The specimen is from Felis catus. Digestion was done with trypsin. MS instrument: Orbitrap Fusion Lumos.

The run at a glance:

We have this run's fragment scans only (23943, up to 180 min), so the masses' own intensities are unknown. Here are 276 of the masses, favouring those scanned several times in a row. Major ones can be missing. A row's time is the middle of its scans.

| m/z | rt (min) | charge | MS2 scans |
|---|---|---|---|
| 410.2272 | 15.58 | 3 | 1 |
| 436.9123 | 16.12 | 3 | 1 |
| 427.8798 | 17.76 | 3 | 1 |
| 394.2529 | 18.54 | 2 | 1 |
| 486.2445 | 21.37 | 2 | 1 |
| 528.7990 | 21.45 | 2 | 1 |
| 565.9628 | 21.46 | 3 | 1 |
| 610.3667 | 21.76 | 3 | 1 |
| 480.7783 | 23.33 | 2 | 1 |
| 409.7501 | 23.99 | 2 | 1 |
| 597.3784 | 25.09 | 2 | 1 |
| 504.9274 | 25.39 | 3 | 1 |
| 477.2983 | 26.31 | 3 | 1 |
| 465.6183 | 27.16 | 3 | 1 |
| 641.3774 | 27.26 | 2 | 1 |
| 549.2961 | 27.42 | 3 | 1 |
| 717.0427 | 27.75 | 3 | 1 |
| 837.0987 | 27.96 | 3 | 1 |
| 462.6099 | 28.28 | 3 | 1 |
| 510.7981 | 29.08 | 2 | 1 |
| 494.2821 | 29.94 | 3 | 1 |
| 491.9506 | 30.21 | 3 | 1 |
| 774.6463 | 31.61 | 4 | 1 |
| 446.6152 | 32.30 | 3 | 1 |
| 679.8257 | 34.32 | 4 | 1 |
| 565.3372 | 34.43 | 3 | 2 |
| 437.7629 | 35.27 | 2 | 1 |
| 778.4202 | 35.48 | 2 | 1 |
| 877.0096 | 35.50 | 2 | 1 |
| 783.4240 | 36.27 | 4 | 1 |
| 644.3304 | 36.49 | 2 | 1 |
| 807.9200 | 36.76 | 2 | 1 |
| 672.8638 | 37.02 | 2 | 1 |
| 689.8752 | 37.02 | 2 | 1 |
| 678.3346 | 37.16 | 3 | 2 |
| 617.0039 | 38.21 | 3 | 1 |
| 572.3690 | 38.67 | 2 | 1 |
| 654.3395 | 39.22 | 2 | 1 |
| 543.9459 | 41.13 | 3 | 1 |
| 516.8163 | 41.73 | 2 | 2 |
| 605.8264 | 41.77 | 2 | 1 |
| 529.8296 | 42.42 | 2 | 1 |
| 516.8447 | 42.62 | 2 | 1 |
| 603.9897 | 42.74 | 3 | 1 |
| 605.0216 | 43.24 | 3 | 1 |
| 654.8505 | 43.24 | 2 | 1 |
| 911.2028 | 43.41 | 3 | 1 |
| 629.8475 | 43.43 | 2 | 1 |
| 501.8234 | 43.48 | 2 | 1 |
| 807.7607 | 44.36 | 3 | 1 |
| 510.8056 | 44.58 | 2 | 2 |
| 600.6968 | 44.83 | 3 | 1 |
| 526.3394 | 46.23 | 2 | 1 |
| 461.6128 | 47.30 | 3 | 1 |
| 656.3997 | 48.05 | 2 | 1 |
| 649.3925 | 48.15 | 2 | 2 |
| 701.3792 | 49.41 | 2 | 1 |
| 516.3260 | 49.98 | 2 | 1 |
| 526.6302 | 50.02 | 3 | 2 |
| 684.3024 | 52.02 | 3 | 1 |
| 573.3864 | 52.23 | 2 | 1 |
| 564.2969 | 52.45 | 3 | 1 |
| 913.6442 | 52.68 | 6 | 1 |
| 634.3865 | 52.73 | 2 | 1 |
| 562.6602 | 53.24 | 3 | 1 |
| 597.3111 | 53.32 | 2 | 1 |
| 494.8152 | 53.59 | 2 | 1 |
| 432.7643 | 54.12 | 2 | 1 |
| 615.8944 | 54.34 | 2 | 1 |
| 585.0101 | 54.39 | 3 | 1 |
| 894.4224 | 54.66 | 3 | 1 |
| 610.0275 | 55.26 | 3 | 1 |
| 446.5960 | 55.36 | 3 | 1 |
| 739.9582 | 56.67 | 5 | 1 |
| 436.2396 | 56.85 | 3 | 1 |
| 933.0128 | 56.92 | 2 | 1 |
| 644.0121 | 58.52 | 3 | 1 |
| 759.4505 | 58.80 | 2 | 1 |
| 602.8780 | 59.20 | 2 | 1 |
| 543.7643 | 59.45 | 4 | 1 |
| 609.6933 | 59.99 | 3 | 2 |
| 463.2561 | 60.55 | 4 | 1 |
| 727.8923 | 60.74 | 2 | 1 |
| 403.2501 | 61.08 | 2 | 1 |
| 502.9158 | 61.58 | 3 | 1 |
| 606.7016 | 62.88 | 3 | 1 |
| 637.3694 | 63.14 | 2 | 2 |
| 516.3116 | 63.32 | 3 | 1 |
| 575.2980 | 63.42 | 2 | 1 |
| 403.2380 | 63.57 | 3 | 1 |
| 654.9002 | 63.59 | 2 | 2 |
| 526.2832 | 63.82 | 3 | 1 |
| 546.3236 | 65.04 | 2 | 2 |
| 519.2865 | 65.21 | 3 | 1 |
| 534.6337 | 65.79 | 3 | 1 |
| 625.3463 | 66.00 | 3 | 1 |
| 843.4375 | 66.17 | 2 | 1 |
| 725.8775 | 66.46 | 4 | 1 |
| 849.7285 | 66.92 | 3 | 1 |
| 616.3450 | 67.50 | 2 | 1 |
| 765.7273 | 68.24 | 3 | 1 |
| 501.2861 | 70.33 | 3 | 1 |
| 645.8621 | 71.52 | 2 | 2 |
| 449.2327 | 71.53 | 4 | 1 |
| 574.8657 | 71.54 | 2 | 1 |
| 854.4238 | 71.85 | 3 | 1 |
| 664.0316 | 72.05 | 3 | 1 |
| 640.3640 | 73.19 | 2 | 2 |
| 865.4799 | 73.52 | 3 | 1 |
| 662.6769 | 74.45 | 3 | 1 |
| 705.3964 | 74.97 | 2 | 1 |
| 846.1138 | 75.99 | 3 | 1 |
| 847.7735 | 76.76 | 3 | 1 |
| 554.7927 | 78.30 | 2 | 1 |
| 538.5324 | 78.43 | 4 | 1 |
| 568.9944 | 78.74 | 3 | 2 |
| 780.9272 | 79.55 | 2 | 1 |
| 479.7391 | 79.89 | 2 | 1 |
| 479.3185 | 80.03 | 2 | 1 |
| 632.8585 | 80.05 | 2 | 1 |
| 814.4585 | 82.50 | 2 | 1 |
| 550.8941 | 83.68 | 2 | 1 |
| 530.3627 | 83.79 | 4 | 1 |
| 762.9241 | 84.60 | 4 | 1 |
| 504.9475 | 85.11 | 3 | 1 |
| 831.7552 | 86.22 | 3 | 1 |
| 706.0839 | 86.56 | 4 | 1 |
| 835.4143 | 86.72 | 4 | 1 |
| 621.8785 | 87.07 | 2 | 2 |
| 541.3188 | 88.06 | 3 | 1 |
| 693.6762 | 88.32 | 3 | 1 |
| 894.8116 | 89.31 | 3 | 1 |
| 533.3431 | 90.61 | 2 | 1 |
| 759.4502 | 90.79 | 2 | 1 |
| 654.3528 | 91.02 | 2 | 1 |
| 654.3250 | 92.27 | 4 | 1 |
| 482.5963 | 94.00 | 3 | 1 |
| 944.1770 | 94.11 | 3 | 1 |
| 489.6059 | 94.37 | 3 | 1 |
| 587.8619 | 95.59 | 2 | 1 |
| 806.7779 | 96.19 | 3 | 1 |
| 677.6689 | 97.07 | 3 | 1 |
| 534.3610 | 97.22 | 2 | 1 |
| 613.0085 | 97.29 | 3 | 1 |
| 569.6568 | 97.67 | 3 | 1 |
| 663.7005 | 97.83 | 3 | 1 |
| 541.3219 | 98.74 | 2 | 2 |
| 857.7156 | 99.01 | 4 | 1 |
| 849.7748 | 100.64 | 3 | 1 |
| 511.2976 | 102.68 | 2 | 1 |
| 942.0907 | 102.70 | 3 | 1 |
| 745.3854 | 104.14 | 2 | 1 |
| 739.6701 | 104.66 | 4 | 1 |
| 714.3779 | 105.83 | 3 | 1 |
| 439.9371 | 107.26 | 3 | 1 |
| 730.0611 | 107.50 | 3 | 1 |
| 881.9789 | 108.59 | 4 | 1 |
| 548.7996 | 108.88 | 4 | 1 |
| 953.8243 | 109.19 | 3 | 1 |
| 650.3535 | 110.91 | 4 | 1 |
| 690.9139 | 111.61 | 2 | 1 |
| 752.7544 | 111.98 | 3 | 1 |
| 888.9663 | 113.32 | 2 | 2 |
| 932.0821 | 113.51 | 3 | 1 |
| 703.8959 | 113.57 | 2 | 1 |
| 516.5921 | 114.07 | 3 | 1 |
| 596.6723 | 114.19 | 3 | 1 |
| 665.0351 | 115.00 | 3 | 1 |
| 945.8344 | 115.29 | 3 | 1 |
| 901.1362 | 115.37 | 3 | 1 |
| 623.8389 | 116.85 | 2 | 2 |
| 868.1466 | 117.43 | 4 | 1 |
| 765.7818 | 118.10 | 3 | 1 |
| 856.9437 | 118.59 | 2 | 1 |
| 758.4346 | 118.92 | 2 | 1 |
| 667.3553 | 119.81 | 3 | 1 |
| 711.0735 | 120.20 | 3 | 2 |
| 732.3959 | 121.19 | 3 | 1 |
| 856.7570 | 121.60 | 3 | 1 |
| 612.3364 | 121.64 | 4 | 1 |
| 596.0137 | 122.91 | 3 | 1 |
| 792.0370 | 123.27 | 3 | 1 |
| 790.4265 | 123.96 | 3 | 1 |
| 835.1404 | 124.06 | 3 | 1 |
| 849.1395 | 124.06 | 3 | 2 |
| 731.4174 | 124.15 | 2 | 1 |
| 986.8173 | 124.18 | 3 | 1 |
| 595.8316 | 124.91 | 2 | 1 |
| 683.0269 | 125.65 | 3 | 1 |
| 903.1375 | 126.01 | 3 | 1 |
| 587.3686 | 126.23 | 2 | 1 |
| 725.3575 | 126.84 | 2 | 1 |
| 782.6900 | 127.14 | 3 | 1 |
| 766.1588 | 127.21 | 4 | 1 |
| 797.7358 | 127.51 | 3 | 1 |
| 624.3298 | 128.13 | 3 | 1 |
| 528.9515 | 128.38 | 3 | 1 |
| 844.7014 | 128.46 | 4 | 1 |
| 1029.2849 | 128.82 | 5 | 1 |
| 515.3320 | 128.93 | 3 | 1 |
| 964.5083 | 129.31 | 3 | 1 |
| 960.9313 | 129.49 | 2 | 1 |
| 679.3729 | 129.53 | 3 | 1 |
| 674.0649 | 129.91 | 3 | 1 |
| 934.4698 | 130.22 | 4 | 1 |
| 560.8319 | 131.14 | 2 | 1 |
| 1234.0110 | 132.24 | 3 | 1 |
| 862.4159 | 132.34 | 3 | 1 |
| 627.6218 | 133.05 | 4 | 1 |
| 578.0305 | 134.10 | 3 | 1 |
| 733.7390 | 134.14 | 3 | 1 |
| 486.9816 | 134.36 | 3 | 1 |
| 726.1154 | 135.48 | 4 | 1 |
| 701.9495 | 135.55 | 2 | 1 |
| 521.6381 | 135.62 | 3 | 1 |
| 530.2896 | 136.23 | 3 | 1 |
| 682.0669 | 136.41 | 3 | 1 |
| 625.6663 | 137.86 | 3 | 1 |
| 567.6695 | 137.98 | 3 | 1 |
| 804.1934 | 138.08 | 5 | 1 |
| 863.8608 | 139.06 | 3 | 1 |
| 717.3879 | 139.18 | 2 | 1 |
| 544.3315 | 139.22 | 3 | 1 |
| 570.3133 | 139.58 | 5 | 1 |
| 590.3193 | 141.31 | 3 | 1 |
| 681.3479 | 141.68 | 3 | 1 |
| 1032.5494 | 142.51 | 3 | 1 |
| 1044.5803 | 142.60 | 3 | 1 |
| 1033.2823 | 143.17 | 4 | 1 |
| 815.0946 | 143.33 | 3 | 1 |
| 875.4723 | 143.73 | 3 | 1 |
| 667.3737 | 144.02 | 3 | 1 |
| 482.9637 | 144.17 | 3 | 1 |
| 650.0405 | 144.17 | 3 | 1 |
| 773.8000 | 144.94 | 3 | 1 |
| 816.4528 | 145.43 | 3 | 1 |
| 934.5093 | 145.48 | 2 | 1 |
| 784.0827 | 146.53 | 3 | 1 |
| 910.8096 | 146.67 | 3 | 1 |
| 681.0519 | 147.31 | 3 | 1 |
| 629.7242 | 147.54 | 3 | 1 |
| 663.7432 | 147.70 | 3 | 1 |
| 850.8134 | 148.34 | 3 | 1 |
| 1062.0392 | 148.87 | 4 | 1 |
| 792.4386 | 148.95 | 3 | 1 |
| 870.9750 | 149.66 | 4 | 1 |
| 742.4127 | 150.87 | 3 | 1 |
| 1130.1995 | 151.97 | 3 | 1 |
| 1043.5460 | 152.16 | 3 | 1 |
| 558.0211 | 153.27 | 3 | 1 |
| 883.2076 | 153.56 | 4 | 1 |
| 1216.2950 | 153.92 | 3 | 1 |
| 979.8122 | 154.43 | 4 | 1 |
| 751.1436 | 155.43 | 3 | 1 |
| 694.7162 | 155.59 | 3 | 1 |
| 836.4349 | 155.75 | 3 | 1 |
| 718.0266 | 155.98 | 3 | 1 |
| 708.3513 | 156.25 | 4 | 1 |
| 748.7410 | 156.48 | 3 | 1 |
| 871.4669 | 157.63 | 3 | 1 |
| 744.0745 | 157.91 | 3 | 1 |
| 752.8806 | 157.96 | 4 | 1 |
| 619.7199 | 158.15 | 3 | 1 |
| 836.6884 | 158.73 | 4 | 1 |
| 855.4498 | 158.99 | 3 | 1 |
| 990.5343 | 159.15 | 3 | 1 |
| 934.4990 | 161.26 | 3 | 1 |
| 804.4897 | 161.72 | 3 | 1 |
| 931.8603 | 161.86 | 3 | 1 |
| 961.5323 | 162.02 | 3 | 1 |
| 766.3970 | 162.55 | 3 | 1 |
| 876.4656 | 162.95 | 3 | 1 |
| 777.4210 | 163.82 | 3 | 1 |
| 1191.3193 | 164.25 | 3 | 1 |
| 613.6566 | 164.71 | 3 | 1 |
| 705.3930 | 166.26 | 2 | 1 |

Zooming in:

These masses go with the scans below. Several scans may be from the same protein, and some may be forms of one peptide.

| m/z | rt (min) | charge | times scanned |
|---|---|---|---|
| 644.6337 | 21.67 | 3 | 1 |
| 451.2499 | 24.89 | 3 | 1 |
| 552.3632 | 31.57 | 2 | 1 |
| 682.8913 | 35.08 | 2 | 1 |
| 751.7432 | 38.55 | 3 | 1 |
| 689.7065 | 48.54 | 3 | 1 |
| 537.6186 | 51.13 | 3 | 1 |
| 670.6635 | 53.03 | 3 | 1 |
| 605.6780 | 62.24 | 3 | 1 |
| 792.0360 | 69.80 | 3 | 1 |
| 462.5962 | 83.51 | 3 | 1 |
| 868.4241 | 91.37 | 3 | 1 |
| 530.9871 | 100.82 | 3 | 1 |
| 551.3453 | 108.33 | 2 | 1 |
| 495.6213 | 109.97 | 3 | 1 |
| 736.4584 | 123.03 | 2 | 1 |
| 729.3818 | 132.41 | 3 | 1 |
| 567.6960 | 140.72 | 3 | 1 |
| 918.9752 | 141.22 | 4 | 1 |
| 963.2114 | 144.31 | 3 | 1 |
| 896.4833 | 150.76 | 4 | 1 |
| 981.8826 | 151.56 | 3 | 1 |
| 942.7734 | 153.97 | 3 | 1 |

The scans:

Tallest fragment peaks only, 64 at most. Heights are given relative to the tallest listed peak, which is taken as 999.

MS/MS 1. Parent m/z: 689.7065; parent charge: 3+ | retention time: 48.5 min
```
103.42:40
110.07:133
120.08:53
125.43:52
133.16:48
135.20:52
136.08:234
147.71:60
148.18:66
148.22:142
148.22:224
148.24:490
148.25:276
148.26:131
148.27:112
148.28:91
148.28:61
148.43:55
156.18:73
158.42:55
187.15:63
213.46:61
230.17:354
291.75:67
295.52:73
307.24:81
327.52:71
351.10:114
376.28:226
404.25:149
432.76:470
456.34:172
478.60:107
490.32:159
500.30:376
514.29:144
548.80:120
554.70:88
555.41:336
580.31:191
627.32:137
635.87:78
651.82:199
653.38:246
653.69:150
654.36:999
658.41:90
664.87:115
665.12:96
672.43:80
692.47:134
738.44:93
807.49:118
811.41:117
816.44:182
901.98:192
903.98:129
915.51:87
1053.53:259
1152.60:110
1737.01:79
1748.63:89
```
Matches:
* VREQNPSIEVVYYNK(+229.16), very high
From: Sidoreflexin (SFXN3, A0ABI7WZG2)
Fragment ions: 230.17 [cleaved tag] | 1053.53 [b9] | 653.38 [y3] | 136.08 [imm. Y] | 376.28 [y1] | 816.44 [y4] | 490.32 [y2] | 627.32 [b5] | 811.41 [b7] | 1152.60 [b10] | 915.51 [y5] | 120.08 [b2-NH3++]

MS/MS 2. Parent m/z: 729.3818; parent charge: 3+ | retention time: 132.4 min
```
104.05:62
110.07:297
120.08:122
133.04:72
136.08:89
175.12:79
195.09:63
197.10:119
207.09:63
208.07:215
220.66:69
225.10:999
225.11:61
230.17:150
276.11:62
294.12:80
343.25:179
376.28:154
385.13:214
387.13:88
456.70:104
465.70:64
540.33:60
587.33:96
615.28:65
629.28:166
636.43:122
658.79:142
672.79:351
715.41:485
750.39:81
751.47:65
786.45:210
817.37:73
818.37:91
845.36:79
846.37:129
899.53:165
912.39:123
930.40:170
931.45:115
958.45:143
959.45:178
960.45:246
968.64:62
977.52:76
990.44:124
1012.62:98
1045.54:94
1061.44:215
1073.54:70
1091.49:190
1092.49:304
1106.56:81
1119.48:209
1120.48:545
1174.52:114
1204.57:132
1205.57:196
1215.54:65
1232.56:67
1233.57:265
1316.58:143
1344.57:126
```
Matches:
* VPTGC(+57.02)GEQTMILLAPTLAASR, high
From: C4a anaphylatoxin (A0ABI7YU38)
Fragment ions: 715.41 [y7] | 1061.44 [b10] | 786.45 [y8] | 930.40 [b9] | 899.53 [y9] | 912.39 [b9-H2O] | 1174.52 [b11] | 1012.62 [y10] | 175.12 [y1] | 133.04 [imm. C(cam)] | 104.05 [imm. M]

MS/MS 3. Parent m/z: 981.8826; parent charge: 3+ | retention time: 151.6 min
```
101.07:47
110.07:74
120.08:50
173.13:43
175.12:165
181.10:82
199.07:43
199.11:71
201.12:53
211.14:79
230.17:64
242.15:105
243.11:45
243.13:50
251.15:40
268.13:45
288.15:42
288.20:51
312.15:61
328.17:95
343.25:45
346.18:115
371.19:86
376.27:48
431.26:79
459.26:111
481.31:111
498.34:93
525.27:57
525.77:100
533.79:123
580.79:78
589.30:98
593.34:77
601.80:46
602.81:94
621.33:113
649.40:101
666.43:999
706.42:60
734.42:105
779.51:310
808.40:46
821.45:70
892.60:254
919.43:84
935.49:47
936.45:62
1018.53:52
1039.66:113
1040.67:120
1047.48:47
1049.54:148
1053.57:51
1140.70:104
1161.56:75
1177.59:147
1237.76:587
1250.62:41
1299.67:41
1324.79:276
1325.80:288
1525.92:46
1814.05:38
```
Matches:
* LQELHLSNNQLESLSPTFLLPAPLLR, very high
From: LRRCT domain-containing protein (LRG1, A0ABI8ARC5)
Fragment ions: 666.43 [y6] | 1237.76 [y11] | 779.51 [y7] | 1325.80 [y12 isotope] | 1324.79 [y12] | 892.60 [y8] | 175.12 [y1] | 1049.54 [b9] | 1177.59 [b10] | 1040.67 [y9 isotope] | 346.18 [PTF internal] | 1039.66 [y9] | 621.33 [b5] | 459.26 [PTFL internal] | 481.31 [y4-NH3] | 734.42 [b6] | 242.15 [b2] | 649.40 [y6-NH3] | 589.30 [b10++] | 328.17 [PTF-H2O internal] | 498.34 [y4] | 371.19 [b3] | 181.10 [PT-H2O internal] | 211.14 [LP internal] | 580.79 [b10-NH3++] | 593.34 [a5] | 110.07 [imm. H] | 199.11 [PT internal] | 821.45 [b7] | 706.42 [a6] | 525.27 [b9++] | 201.12 [LS internal] | 288.20 [y2] | 243.13 [EL internal] | 120.08 [imm. F] | 935.49 [b8] | 101.07 [imm. Q] | 243.11 [NQ internal] | 173.13 [LS-CO internal] | 288.15 [SLS internal] | 251.15 [LH internal]

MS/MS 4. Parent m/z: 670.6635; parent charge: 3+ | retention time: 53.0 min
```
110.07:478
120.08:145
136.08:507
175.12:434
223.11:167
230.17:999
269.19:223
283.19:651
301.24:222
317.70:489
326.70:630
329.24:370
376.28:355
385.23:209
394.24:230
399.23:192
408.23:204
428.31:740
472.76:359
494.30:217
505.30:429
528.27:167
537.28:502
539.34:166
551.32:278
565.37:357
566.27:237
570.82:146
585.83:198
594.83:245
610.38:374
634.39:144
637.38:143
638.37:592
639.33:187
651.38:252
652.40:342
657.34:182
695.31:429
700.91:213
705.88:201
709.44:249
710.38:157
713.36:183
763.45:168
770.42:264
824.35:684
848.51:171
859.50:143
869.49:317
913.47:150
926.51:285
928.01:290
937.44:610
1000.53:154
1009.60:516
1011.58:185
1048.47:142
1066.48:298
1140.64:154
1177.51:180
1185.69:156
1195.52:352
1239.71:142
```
Matches:
* (+229.16)-VVHSYEELEENYNR, very high
From: pyruvate carboxylase (PC, A0ABI8ASF2)
Fragment ions: 230.17 [cleaved tag] | 428.31 [b2] | 824.35 [y6] | 283.19 [b3++] | 326.70 [b4++] | 937.44 [y7] | 136.08 [imm. Y] | 537.28 [b7++] | 317.70 [b4-H2O++] | 110.07 [imm. H] | 175.12 [y1] | 695.31 [y5] | 329.24 [b1] | 472.76 [b6++] | 565.37 [b3] | 1195.52 [y9] | 652.40 [b4] | 1066.48 [y8] | 566.27 [y4] | 301.24 [a1] | 408.23 [b5++] | 399.23 [b5-H2O++] | 1177.51 [y9-H2O] | 528.27 [b7-H2O++] | 634.39 [b4-H2O] | 1048.47 [y8-H2O]

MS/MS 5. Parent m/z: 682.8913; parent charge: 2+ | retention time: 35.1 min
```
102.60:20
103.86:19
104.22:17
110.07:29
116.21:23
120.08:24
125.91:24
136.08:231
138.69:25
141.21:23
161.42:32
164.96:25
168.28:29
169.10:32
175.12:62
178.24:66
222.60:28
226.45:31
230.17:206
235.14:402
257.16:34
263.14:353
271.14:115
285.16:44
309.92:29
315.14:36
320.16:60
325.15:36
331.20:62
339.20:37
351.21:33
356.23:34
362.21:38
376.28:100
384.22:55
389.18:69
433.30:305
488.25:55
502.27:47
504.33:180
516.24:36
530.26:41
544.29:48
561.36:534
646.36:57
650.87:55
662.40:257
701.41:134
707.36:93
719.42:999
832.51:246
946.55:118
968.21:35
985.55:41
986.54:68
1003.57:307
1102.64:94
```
Matches:
* VYVGNLGTGAGK(+229.16), very high
From: a variant or close relative of RRM domain-containing protein (SRSF3, A0ABI7ZRN9)
Fragment ions: 719.42 [y6] | 561.36 [y4] | 235.14 [a2] | 263.14 [b2] | 1003.57 [y9] | 433.30 [y2] | 662.40 [y5] | 832.51 [y7] | 136.08 [imm. Y] | 230.17 [cleaved tag] | 504.33 [y3] | 701.41 [y6-H2O] | 946.55 [y8] | 271.14 [VGN internal] | 376.28 [y1] | 1102.64 [y10] | 986.54 [y9-NH3] | 320.16 [YVG internal] | 646.36 [b6] | 384.22 [VGNL internal] | 285.16 [GNL internal] | 985.55 [y9-H2O] | 362.21 [b3] | 516.24 [b5-NH3] | 351.21 [y6-H2O++]

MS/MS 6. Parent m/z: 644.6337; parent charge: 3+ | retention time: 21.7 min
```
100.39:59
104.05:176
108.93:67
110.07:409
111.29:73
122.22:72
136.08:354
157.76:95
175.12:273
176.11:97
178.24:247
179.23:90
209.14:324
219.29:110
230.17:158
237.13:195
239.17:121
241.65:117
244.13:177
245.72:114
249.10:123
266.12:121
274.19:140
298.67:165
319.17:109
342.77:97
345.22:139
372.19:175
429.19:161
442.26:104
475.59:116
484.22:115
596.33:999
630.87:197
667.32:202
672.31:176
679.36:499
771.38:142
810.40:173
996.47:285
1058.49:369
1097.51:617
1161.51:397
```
Matches:
* SGVYQHVTGEMM(+15.99)GGHAVR, high
* SGVYQHVTGEM(+15.99)MGGHAVR, very low
From: Cathepsin B (CTSB, A0ABI7WT34)
Fragment ions under the best match: 596.33 [y6] | 1097.51 [y11-CH4SO] | 679.36 [y7-CH4SO] | 110.07 [imm. H] | 1161.51 [y11] | 1058.49 [b10] | 136.08 [imm. Y] | 209.14 [HV-CO internal] | 996.47 [y10-CH4SO] | 175.12 [y1] | 237.13 [HV internal] | 244.13 [b3] | 672.31 [b6] | 104.05 [imm. M] | 372.19 [y7++] | 810.40 [y8-CH4SO] | 298.67 [y6++] | 429.19 [y8-NH3++] | 771.38 [b7] | 274.19 [y2] | 345.22 [y3] | 266.12 [QH internal] | 241.65 [y4++]

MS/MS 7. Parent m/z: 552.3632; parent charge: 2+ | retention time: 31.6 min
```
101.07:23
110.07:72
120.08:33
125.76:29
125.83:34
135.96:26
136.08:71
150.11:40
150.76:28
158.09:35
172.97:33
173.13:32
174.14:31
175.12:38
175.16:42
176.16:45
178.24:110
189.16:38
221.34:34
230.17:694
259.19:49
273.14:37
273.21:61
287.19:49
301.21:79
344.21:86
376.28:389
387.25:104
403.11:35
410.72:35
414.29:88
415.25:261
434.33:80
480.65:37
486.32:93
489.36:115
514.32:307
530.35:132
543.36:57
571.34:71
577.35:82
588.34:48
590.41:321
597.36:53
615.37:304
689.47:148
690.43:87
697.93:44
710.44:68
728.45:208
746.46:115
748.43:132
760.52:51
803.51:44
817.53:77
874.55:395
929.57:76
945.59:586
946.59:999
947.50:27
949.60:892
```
Matches:
* (+229.16)-GGAVTLK(+229.16), very high
From: NDRG family member 2 (NDRG2, A0ABI7Y0K3)
Fragment ions: 230.17 [cleaved tag] | 376.28 [y1] | 590.41 [y3] | 514.32 [b4] | 615.37 [b5] | 415.25 [b3] | 728.45 [b6] | 689.47 [y4] | 489.36 [y2] | 387.25 [a3] | 486.32 [a4] | 344.21 [b2] | 817.53 [y6] | 710.44 [b6-H2O] | 543.36 [precursor-H2O++] | 597.36 [b5-H2O] | 760.52 [y5] | 287.19 [b1] | 259.19 [a1]

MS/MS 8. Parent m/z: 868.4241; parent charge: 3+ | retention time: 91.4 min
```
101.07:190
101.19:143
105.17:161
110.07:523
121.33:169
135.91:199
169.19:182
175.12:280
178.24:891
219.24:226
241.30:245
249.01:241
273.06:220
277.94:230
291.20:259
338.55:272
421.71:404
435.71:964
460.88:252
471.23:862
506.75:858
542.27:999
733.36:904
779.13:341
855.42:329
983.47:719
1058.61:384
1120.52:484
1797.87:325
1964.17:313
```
Matches:
* (+229.16)-SETADHAAAWLTHQGSFQGGFR, high
From: C4a anaphylatoxin (A0ABI7YU38)
Fragment ions: 542.27 [b9++] | 435.71 [b6++] | 733.36 [b5] | 471.23 [b7++] | 506.75 [b8++] | 983.47 [y9] | 110.07 [imm. H] | 1120.52 [y10] | 855.42 [y8] | 175.12 [y1] | 101.07 [imm. Q]

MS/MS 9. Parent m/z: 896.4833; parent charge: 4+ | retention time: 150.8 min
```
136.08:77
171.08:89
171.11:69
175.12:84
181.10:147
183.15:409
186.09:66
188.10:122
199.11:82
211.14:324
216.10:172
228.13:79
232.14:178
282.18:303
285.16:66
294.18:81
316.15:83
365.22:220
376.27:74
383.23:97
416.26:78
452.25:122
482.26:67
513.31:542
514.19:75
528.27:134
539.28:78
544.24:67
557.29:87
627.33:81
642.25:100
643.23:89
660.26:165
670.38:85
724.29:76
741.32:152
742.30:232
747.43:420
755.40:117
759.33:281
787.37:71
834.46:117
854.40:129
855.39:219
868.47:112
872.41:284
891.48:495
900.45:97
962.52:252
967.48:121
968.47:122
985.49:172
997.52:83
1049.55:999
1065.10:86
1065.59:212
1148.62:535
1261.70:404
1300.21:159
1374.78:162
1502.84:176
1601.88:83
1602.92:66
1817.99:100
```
Matches:
* NTDGSGQVIIPIATSPTISEVQLLVSAGSPHPAIGR, very high
From: C4a anaphylatoxin (A0ABI7YU38)
Fragment ions: 1049.55 [y11] | 513.31 [y5] | 1148.62 [y12] | 891.48 [y9] | 747.43 [y7] | 183.15 [IP-CO internal] | 1261.70 [y13] | 211.14 [IP internal] | 282.18 [PIA internal] | 872.41 [b9] | 759.33 [b8] | 962.52 [y10] | 742.30 [b8-NH3] | 855.39 [b9-NH3] | 232.14 [y2] | 1502.84 [y15] | 216.10 [b2] | 985.49 [b10] | 660.26 [b7] | 1374.78 [y14] | 741.32 [b8-H2O] | 181.10 [PT-H2O internal] | 528.27 [PTISE internal] | 854.40 [b9-H2O] | 968.47 [b10-NH3] | 188.10 [a2] | 967.48 [b10-H2O] | 834.46 [y8] | 1817.99 [y18] | 642.25 [b7-H2O] | 383.23 [PIAT internal] | 643.23 [b7-NH3] | 1065.10 [y21++] | 175.12 [y1] | 316.15 [SEV internal] | 199.11 [PT internal] | 627.33 [PTISEV internal] | 228.13 [QV internal] | 416.26 [y4] | 514.19 [b6-H2O] | 171.11 [IG internal] | 186.09 [GQ internal] | 285.16 [GQV internal]

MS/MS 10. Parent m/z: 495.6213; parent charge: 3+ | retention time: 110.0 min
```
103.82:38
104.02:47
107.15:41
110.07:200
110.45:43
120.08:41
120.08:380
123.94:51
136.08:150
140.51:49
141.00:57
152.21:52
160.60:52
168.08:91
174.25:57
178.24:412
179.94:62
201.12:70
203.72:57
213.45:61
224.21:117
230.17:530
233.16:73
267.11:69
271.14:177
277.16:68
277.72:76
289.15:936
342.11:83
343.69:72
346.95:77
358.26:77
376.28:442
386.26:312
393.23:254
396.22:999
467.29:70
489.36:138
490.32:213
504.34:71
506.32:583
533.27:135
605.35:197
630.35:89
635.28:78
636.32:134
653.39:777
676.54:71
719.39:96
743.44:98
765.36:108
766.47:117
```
Matches:
* (+229.16)-YLFLNDNK(+229.16), very high
From: LRRCT domain-containing protein (LRG1, A0ABI8ARC5)
Fragment ions: 653.39 [b3] | 506.32 [b2] | 230.17 [cleaved tag] | 376.28 [y1] | 120.08 [imm. F] | 393.23 [b1] | 490.32 [y2] | 605.35 [y3] | 136.08 [imm. Y] | 766.47 [b4] | 719.39 [y4] | 358.26 [y1-H2O]

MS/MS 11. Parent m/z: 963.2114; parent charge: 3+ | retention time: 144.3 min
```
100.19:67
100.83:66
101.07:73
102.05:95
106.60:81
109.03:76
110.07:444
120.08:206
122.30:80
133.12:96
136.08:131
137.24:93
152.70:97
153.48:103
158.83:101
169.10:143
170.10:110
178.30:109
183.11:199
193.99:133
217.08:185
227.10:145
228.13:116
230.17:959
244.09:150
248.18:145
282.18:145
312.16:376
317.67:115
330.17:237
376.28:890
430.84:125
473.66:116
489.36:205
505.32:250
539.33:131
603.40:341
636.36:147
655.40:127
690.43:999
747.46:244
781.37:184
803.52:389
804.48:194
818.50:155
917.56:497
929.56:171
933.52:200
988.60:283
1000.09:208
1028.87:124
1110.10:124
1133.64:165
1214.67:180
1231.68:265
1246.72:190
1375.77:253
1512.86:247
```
Matches:
* ISELDAFLK(+229.16)EPALNEANLSNLK(+229.16), very high
From: Proteasome activator complex subunit 1 (PSME1, A0ABI7ZZE2)
Fragment ions: 690.43 [y4] | 230.17 [cleaved tag] | 376.28 [y1] | 917.56 [y6] | 803.52 [y5] | 312.16 [b3-H2O] | 603.40 [y3] | 988.60 [y7] | 1231.68 [y9] | 1375.77 [b10] | 1512.86 [y12] | 747.46 [FLK(+229.16)E internal] | 330.17 [b3] | 1000.09 [y14++] | 120.08 [imm. F] | 489.36 [y2] | 183.11 [b2-H2O] | 1246.72 [b9] | 217.08 [SE internal] | 1214.67 [y9-NH3] | 244.09 [NE internal] | 282.18 [PAL internal] | 227.10 [EP internal] | 169.10 [PA internal] | 655.40 [K(+229.16)EPA internal] | 228.13 [LN internal] | 102.05 [imm. E]

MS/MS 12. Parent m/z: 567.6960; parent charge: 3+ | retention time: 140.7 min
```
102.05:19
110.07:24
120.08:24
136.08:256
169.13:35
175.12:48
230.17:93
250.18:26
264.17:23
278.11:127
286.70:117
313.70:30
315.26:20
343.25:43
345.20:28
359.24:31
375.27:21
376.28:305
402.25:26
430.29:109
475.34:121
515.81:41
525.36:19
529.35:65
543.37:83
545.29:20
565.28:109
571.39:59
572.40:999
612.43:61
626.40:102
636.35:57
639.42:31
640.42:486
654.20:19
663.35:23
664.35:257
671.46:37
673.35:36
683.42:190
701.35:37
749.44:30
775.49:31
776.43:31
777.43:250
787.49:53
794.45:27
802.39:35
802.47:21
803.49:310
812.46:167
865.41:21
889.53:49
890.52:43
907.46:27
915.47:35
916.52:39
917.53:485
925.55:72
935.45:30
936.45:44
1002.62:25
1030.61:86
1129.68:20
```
Matches:
* (+229.16)-LSPIYNLVPVK(+229.16), very high
From: Complement component C9 (C9, A0ABI8A5A3)
Fragment ions: 572.40 [y3] | 640.42 [b4] | 917.53 [b6] | 803.49 [b5] | 376.28 [y1] | 136.08 [imm. Y] | 278.11 [YN internal] | 475.34 [y2] | 286.70 [y3++] | 430.29 [b2] | 230.17 [cleaved tag] | 1030.61 [b7] | 612.43 [a4] | 889.53 [a6] | 343.25 [b1] | 671.46 [y4] | 775.49 [a5] | 1002.62 [a7] | 1129.68 [b8] | 315.26 [a1]
Likely co-fragmented peptide: (+229.16)-DYGVLLEGPGIALR (3+, m/z 568.00): 175.12 [y1] | 359.24 [y3] | 529.35 [y5] | 565.28 [b3] | 626.40 [y6] | 664.35 [b4] | 683.42 [y7] | 777.43 [b5] | 812.46 [y8] | 890.52 [b6] | 925.55 [y9]

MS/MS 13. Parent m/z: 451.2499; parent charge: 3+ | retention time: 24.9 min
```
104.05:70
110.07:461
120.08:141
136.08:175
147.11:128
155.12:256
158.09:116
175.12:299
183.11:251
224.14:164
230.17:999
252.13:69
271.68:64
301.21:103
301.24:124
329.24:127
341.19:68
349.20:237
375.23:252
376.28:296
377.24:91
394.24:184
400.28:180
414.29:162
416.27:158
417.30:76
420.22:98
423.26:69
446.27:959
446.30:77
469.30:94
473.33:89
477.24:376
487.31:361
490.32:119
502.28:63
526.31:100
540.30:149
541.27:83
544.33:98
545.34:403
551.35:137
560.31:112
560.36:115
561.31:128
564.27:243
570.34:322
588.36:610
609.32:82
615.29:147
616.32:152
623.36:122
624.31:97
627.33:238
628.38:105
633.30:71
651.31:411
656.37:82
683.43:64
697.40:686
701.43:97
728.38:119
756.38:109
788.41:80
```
Matches:
* (+229.16)-VSATLSSGSASR, very high
From: C4a anaphylatoxin (A0ABI7YU38)
Fragment ions: 230.17 [cleaved tag] | 588.36 [b4] | 651.31 [y7] | 477.24 [y5] | 487.31 [b3] | 570.34 [b4-H2O] | 175.12 [y1] | 564.27 [y6] | 416.27 [b2] | 329.24 [b1] | 301.24 [a1] | 158.09 [y1-NH3] | 560.36 [a4] | 420.22 [y4] | 701.43 [b5] | 469.30 [b3-H2O] | 633.30 [y7-H2O] | 683.43 [b5-H2O]

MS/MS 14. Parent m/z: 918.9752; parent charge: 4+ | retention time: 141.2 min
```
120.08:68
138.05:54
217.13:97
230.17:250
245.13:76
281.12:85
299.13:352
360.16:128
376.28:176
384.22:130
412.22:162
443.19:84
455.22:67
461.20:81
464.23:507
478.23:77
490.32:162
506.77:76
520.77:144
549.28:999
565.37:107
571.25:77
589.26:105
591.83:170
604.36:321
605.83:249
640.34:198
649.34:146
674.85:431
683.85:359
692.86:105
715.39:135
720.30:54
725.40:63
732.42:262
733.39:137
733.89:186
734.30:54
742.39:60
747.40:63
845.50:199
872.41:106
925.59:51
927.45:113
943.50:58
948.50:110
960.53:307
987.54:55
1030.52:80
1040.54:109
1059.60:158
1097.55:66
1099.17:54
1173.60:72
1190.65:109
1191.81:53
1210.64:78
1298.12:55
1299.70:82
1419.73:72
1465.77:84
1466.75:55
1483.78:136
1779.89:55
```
Matches:
* (+229.16)-VVHC(+57.02)SDLGLSSVPSNIPFDTQMVDLQNNK(+229.16), very high
From: Asporin (ASPN, A0ABI7X2L0)
Fragment ions: 549.28 [b8++] | 464.23 [b6++] | 683.85 [b11-H2O++] | 299.13 [PSN internal] | 604.36 [y3] | 960.53 [y6] | 732.42 [y4] | 230.17 [cleaved tag] | 605.83 [b9++] | 845.50 [y5] | 640.34 [b10-H2O++] | 733.89 [b12-H2O++ isotope] | 376.28 [y1] | 490.32 [y2] | 412.22 [PSNI internal] | 1059.60 [y7] | 649.34 [b10++] | 520.77 [b7++] | 733.39 [b12-H2O++] | 1483.78 [b12] | 715.39 [y4-NH3] | 360.16 [PFD internal] | 927.45 [b6] | 1190.65 [y8] | 1040.54 [b7] | 565.37 [b3] | 692.86 [b11++] | 589.26 [PFDTQ internal] | 217.13 [PF-CO internal] | 281.12 [PSN-H2O internal] | 1465.77 [b12-H2O] | 461.20 [PFDT internal] | 1210.64 [b9] | 245.13 [PF internal] | 1173.60 [y8-NH3] | 120.08 [imm. F] | 455.22 [b6-H2O++] | 1097.55 [b8] | 725.40 [b4] | 742.39 [b12++] | 943.50 [y6-NH3] | 720.30 [PFDTQM internal]

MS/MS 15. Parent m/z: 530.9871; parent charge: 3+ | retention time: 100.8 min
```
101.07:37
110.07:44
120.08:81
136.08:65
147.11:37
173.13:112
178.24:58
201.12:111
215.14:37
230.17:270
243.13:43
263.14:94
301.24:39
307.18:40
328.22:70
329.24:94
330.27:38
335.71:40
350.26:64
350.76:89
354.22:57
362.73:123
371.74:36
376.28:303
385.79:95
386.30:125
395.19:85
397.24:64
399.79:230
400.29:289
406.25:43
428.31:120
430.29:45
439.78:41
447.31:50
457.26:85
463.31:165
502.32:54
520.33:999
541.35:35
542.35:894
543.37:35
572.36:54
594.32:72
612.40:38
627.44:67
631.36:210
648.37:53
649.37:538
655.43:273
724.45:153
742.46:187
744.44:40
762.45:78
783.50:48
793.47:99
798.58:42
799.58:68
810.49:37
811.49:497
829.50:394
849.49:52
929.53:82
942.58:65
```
Matches:
* (+229.16)-VVNISSLEGSK(+229.16), very high
From: Carbonyl reductase (NADPH) (CBR3, A0ABI8AHP1)
Fragment ions: 520.33 [y3] | 542.35 [b3] | 649.37 [y4] | 811.49 [b6-H2O] | 829.50 [b6] | 376.28 [y1] | 655.43 [b4] | 230.17 [cleaved tag] | 631.36 [y4-H2O] | 742.46 [b5] | 463.31 [y2] | 724.45 [b5-H2O] | 428.31 [b2] | 173.13 [IS-CO internal] | 201.12 [IS internal] | 329.24 [b1] | 762.45 [y5] | 627.44 [a4] | 942.58 [b7] | 502.32 [y3-H2O] | 849.49 [y6] | 243.13 [LE internal] | 744.44 [y5-H2O] | 301.24 [a1] | 215.14 [LE-CO internal]

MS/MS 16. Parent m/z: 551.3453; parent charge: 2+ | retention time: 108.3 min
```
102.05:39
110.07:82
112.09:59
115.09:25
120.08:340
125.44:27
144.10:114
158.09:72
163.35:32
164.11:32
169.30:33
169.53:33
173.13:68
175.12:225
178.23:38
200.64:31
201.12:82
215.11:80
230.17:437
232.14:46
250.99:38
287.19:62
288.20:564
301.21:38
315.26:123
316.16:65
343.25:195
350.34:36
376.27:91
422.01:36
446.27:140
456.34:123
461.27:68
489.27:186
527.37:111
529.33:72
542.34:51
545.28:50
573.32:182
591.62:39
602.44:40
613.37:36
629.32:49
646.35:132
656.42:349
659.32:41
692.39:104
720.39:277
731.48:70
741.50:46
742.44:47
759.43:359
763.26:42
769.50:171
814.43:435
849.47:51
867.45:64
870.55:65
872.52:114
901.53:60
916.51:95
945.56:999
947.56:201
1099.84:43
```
Matches:
* (+229.16)-LLLATEGR, low
From: UHRF1 binding protein 1 (UHRF1BP1, A0ABI8A6G7), if the peptide is right
Fragment ions: 230.17 [cleaved tag] | 759.43 [y7] | 175.12 [y1] | 343.25 [b1] | 646.35 [y6] | 456.34 [b2] | 315.26 [a1] | 215.11 [y2-NH3] | 158.09 [y1-NH3] | 870.55 [b6] | 112.09 [imm. R-NH3] | 542.34 [precursor-H2O++] | 629.32 [y6-NH3] | 232.14 [y2] | 741.50 [b5] | 102.05 [imm. E]

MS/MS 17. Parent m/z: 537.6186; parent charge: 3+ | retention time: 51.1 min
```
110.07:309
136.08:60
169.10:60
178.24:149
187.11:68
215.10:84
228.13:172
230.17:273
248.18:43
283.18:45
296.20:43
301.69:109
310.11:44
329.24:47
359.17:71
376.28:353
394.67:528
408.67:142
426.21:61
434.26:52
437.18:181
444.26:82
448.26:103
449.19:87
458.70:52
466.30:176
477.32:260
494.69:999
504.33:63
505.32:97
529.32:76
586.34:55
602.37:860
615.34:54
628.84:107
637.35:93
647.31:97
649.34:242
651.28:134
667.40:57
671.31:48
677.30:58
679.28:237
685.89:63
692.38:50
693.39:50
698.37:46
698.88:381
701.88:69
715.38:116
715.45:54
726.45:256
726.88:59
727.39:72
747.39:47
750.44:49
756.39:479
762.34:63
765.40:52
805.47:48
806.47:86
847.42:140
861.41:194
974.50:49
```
Matches:
* VDVFREDLC(+57.02)TK(+229.16), very high
From: Proteasome activator complex subunit 1 (PSME1, A0ABI7ZZE2)
Fragment ions: 756.39 [y10++] | 698.88 [y9++] | 376.28 [y1] | 230.17 [cleaved tag] | 477.32 [y2] | 649.34 [y8++] | 861.41 [b7] | 637.35 [y3] | 215.10 [b2] | 187.11 [a2] | 750.44 [y4] | 974.50 [b8] | 747.39 [y10-H2O++]

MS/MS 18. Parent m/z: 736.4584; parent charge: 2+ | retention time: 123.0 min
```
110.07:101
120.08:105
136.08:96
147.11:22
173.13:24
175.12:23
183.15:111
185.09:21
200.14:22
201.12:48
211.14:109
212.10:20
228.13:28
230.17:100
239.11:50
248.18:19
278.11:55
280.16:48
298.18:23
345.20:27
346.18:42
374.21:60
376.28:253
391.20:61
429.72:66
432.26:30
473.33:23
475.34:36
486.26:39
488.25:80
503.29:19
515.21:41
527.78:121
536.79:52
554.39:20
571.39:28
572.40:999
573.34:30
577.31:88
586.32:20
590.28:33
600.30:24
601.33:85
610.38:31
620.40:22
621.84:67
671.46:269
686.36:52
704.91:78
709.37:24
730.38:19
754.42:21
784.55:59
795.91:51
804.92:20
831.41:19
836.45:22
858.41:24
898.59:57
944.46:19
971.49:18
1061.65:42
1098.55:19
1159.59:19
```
Relative to scan 12, the neutral mass is about 229.16 Da lighter. Recurring here: scan 12's y1, y2, y3 and y4. Shifted by that mass: that scan's b2 to 201.12.
Matches:
* LSPIYNLVPVK(+229.16), very high
From: Complement component C9 (C9, A0ABI8A5A3)
Fragment ions: 572.40 [y3] | 671.46 [y4] | 376.28 [y1] | 183.15 [PI-CO internal] | 211.14 [PI internal] | 230.17 [cleaved tag] | 136.08 [imm. Y] | 601.33 [PIYNL internal] | 488.25 [PIYN internal] | 391.20 [IYN internal] | 374.21 [PIY internal] | 784.55 [y5] | 898.59 [y6] | 278.11 [YN internal] | 201.12 [b2] | 280.16 [b3-H2O] | 1061.65 [y7] | 475.34 [y2] | 228.13 [NL internal] | 173.13 [a2] | 298.18 [b3] | 200.14 [NL-CO internal] | 185.09 [SP internal] | 554.39 [y3-H2O]

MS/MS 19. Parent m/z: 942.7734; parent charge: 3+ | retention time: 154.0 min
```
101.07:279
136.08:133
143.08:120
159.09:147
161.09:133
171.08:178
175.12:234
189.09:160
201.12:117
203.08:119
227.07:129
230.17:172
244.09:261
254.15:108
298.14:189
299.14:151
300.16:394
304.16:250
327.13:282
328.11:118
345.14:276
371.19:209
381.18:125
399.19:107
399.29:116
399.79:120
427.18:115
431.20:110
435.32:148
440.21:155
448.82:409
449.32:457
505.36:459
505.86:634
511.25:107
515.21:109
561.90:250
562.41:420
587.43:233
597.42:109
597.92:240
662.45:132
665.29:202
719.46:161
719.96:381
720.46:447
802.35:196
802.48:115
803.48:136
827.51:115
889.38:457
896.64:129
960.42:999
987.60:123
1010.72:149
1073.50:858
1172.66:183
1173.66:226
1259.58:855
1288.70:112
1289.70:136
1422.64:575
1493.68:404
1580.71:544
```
Matches:
* STQDTVMALDALSAYWIASHTMEER, very high
From: C4a anaphylatoxin (A0ABI7YU38)
Fragment ions: 960.42 [y8] | 1073.50 [y9] | 1259.58 [y10] | 1422.64 [y11] | 1580.71 [y13] | 889.38 [y7] | 1493.68 [y12] | 300.16 [ALD internal] | 327.13 [TQD-H2O internal] | 101.07 [imm. Q] | 345.14 [TQD internal] | 244.09 [QD internal] | 304.16 [y2] | 175.12 [y1] | 371.19 [ALDA internal] | 665.29 [y5] | 802.35 [y6] | 171.08 [b2-H2O] | 189.09 [b2] | 299.14 [b3-H2O] | 159.09 [imm. W] | 161.09 [a2] | 136.08 [imm. Y] | 203.08 [MA internal] | 201.12 [TV internal] | 431.20 [MALD internal] | 515.21 [b5-H2O]

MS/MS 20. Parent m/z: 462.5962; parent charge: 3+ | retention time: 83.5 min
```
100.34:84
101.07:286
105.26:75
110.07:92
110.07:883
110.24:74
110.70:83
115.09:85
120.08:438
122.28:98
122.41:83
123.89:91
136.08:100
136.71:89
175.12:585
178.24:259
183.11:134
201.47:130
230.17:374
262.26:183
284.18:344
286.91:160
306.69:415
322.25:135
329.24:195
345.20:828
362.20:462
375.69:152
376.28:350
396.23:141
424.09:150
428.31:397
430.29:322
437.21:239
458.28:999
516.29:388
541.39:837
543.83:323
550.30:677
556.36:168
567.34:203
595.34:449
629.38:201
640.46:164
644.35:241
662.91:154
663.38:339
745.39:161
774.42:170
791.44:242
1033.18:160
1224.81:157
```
Matches:
* (+229.16)-DIHQLIFDR, very high
From: Amine oxidase (AOC3, A0ABI7X855)
Fragment ions: 458.28 [b2] | 110.07 [imm. H] | 345.20 [b1] | 550.30 [y4] | 175.12 [y1] | 362.20 [b4++] | 595.34 [b3] | 120.08 [imm. F] | 230.17 [cleaved tag] | 663.38 [y5] | 430.29 [a2] | 101.07 [imm. Q] | 791.44 [y6] | 437.21 [y3] | 567.34 [a3] | 774.42 [y6-NH3]
Likely co-fragmented peptide: (+229.16)-VVLVTGAGGGLGR (3+, m/z 462.29): 428.31 [b2] | 516.29 [y6] | 541.39 [b3] | 640.46 [b4] | 644.35 [y8] | 745.39 [y9]

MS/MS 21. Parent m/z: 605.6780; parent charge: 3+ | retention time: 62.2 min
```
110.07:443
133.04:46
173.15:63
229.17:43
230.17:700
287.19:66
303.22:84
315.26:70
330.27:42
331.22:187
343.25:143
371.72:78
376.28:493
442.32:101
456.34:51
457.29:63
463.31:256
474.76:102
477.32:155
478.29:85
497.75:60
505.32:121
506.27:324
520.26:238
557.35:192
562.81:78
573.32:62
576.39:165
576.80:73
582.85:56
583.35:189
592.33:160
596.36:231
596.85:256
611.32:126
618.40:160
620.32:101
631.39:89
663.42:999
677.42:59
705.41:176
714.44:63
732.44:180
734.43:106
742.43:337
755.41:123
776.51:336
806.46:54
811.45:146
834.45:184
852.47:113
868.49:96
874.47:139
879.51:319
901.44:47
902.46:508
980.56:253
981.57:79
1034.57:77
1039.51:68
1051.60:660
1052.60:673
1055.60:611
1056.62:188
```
Matches:
* (+229.16)-LVDGQC(+57.02)HISLSK(+229.16), very high
From: C4a anaphylatoxin (A0ABI7YU38)
Fragment ions: 663.42 [y4] | 230.17 [cleaved tag] | 902.46 [b6] | 376.28 [y1] | 110.07 [imm. H] | 742.43 [b5] | 776.51 [y5] | 463.31 [y2] | 520.26 [b7++] | 596.36 [b4-H2O] | 557.35 [b3] | 576.39 [y3] | 592.33 [y8-H2O++] | 343.25 [b1] | 874.47 [a6] | 611.32 [b9-H2O++] | 442.32 [b2] | 620.32 [b9++] | 576.80 [b8++] | 315.26 [a1] | 1039.51 [b7] | 457.29 [y6++] | 714.44 [a5] | 133.04 [imm. C(cam)]

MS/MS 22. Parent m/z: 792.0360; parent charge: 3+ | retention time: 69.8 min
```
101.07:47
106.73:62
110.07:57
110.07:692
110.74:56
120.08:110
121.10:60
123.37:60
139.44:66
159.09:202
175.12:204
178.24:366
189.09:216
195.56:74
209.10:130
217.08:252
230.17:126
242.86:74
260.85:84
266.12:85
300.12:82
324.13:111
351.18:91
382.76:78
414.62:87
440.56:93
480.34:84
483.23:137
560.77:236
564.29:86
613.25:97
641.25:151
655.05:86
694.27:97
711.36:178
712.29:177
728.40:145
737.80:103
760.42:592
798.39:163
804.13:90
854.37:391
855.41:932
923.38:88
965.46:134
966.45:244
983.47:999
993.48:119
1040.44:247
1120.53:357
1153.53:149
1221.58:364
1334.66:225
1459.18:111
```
Compared with scan 8, this peptide measures about 229.16 Da lighter. Shared peaks include that scan's y1, y8, y9 and y10.
Matches:
* SETADHAAAWLTHQGSFQGGFR, very high
From: C4a anaphylatoxin (A0ABI7YU38)
Fragment ions: 983.47 [y9] | 855.41 [y8] | 110.07 [imm. H] | 854.37 [b9] | 1221.58 [y11] | 1120.53 [y10] | 217.08 [b2] | 1040.44 [b10] | 966.45 [y9-NH3] | 560.77 [y10++] | 1334.66 [y12] | 189.09 [a2] | 175.12 [y1] | 159.09 [imm. W] | 711.36 [y6] | 712.29 [b7] | 798.39 [y7] | 641.25 [b6] | 1153.53 [b11] | 483.23 [y9-H2O++] | 965.46 [y9-H2O] | 209.10 [HA internal] | 993.48 [y18++] | 324.13 [ADH internal] | 120.08 [imm. F] | 694.27 [b7-H2O] | 613.25 [a6] | 351.18 [HAAA internal] | 564.29 [y5] | 266.12 [HQ internal] | 300.12 [b3-H2O] | 101.07 [imm. Q]

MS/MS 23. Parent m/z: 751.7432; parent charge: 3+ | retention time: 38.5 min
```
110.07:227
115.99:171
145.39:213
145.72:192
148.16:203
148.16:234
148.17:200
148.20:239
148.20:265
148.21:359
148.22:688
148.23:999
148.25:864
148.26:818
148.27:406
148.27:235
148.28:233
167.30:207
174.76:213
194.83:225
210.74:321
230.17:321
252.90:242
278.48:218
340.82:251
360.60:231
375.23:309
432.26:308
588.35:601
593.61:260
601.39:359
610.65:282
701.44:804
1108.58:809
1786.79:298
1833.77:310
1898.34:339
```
Matches:
* (+229.16)-TLSGLSQTQPSQQHVGLSR, high
From: Latent-transforming growth factor beta-binding protein 2 (LTBP2, A0A140CWF2)
Fragment ions: 1108.58 [y10] | 701.44 [b5] | 588.35 [b4] | 230.17 [cleaved tag] | 375.23 [y3] | 432.26 [y4] | 110.07 [imm. H]

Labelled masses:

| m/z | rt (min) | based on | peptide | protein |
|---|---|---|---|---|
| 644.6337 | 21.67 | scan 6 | SGVYQHVTGEMM(+15.99)GGHAVR (site uncertain) | CTSB |
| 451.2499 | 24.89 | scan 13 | (+229.16)-VSATLSSGSASR | C4a anaphylatoxin (A0ABI7YU38) |
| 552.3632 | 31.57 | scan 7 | (+229.16)-GGAVTLK(+229.16) | NDRG2 |
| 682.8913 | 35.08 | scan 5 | VYVGNLGTGAGK(+229.16) | a variant or close relative of SRSF3 |
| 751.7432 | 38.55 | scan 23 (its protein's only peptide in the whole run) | (+229.16)-TLSGLSQTQPSQQHVGLSR | LTBP2 (rests on one peptide) |
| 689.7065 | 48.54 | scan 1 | VREQNPSIEVVYYNK(+229.16) | SFXN3 |
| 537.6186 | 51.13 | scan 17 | VDVFREDLC(+57.02)TK(+229.16) | PSME1 |
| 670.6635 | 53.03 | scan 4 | (+229.16)-VVHSYEELEENYNR | pyruvate carboxylase (A0ABI8ASF2) |
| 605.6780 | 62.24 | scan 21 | (+229.16)-LVDGQC(+57.02)HISLSK(+229.16) | C4a anaphylatoxin (A0ABI7YU38) |
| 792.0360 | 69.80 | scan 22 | SETADHAAAWLTHQGSFQGGFR | C4a anaphylatoxin (A0ABI7YU38) |
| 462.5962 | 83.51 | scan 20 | (+229.16)-DIHQLIFDR | AOC3 |
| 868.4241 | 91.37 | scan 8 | (+229.16)-SETADHAAAWLTHQGSFQGGFR | C4a anaphylatoxin (A0ABI7YU38) |
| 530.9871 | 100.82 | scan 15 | (+229.16)-VVNISSLEGSK(+229.16) | CBR3 |
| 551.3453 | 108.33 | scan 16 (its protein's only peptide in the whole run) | (+229.16)-LLLATEGR (uncertain) | UHRF1BP1, if the peptide is right (rests on one peptide) |
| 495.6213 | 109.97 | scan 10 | (+229.16)-YLFLNDNK(+229.16) | LRG1 |
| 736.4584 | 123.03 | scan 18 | LSPIYNLVPVK(+229.16) | Complement component C9 (A0ABI8A5A3) |
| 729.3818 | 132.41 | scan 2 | VPTGC(+57.02)GEQTMILLAPTLAASR | C4a anaphylatoxin (A0ABI7YU38) |
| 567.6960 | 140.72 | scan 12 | (+229.16)-LSPIYNLVPVK(+229.16) | Complement component C9 (A0ABI8A5A3) |
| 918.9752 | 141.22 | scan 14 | (+229.16)-VVHC(+57.02)SDLGLSSVPSNIPFDTQMVDLQNNK(+229.16) | ASPN |
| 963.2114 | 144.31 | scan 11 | ISELDAFLK(+229.16)EPALNEANLSNLK(+229.16) | PSME1 |
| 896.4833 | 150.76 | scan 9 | NTDGSGQVIIPIATSPTISEVQLLVSAGSPHPAIGR | C4a anaphylatoxin (A0ABI7YU38) |
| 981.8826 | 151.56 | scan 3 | LQELHLSNNQLESLSPTFLLPAPLLR | LRG1 |
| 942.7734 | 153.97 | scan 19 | STQDTVMALDALSAYWIASHTMEER | C4a anaphylatoxin (A0ABI7YU38) |

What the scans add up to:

- Scans 2, 8, 9, 13, 19, 21 and 22: 6 peptides of C4a anaphylatoxin (A0ABI7YU38). These scans cover residues 410-421, 510-521, 528-563, 1110-1130 and 1383-1429 of its 1848 residues.
- Scans 3 and 10: 2 peptides of LRRCT domain-containing protein (LRG1, A0ABI8ARC5). These scans cover residues 168-193 and 314-321 of its 420 residues.
- Scans 11 and 17: 2 peptides of Proteasome activator complex subunit 1 (PSME1, A0ABI7ZZE2). These scans cover residues 14-24 and 37-58 of its 249 residues.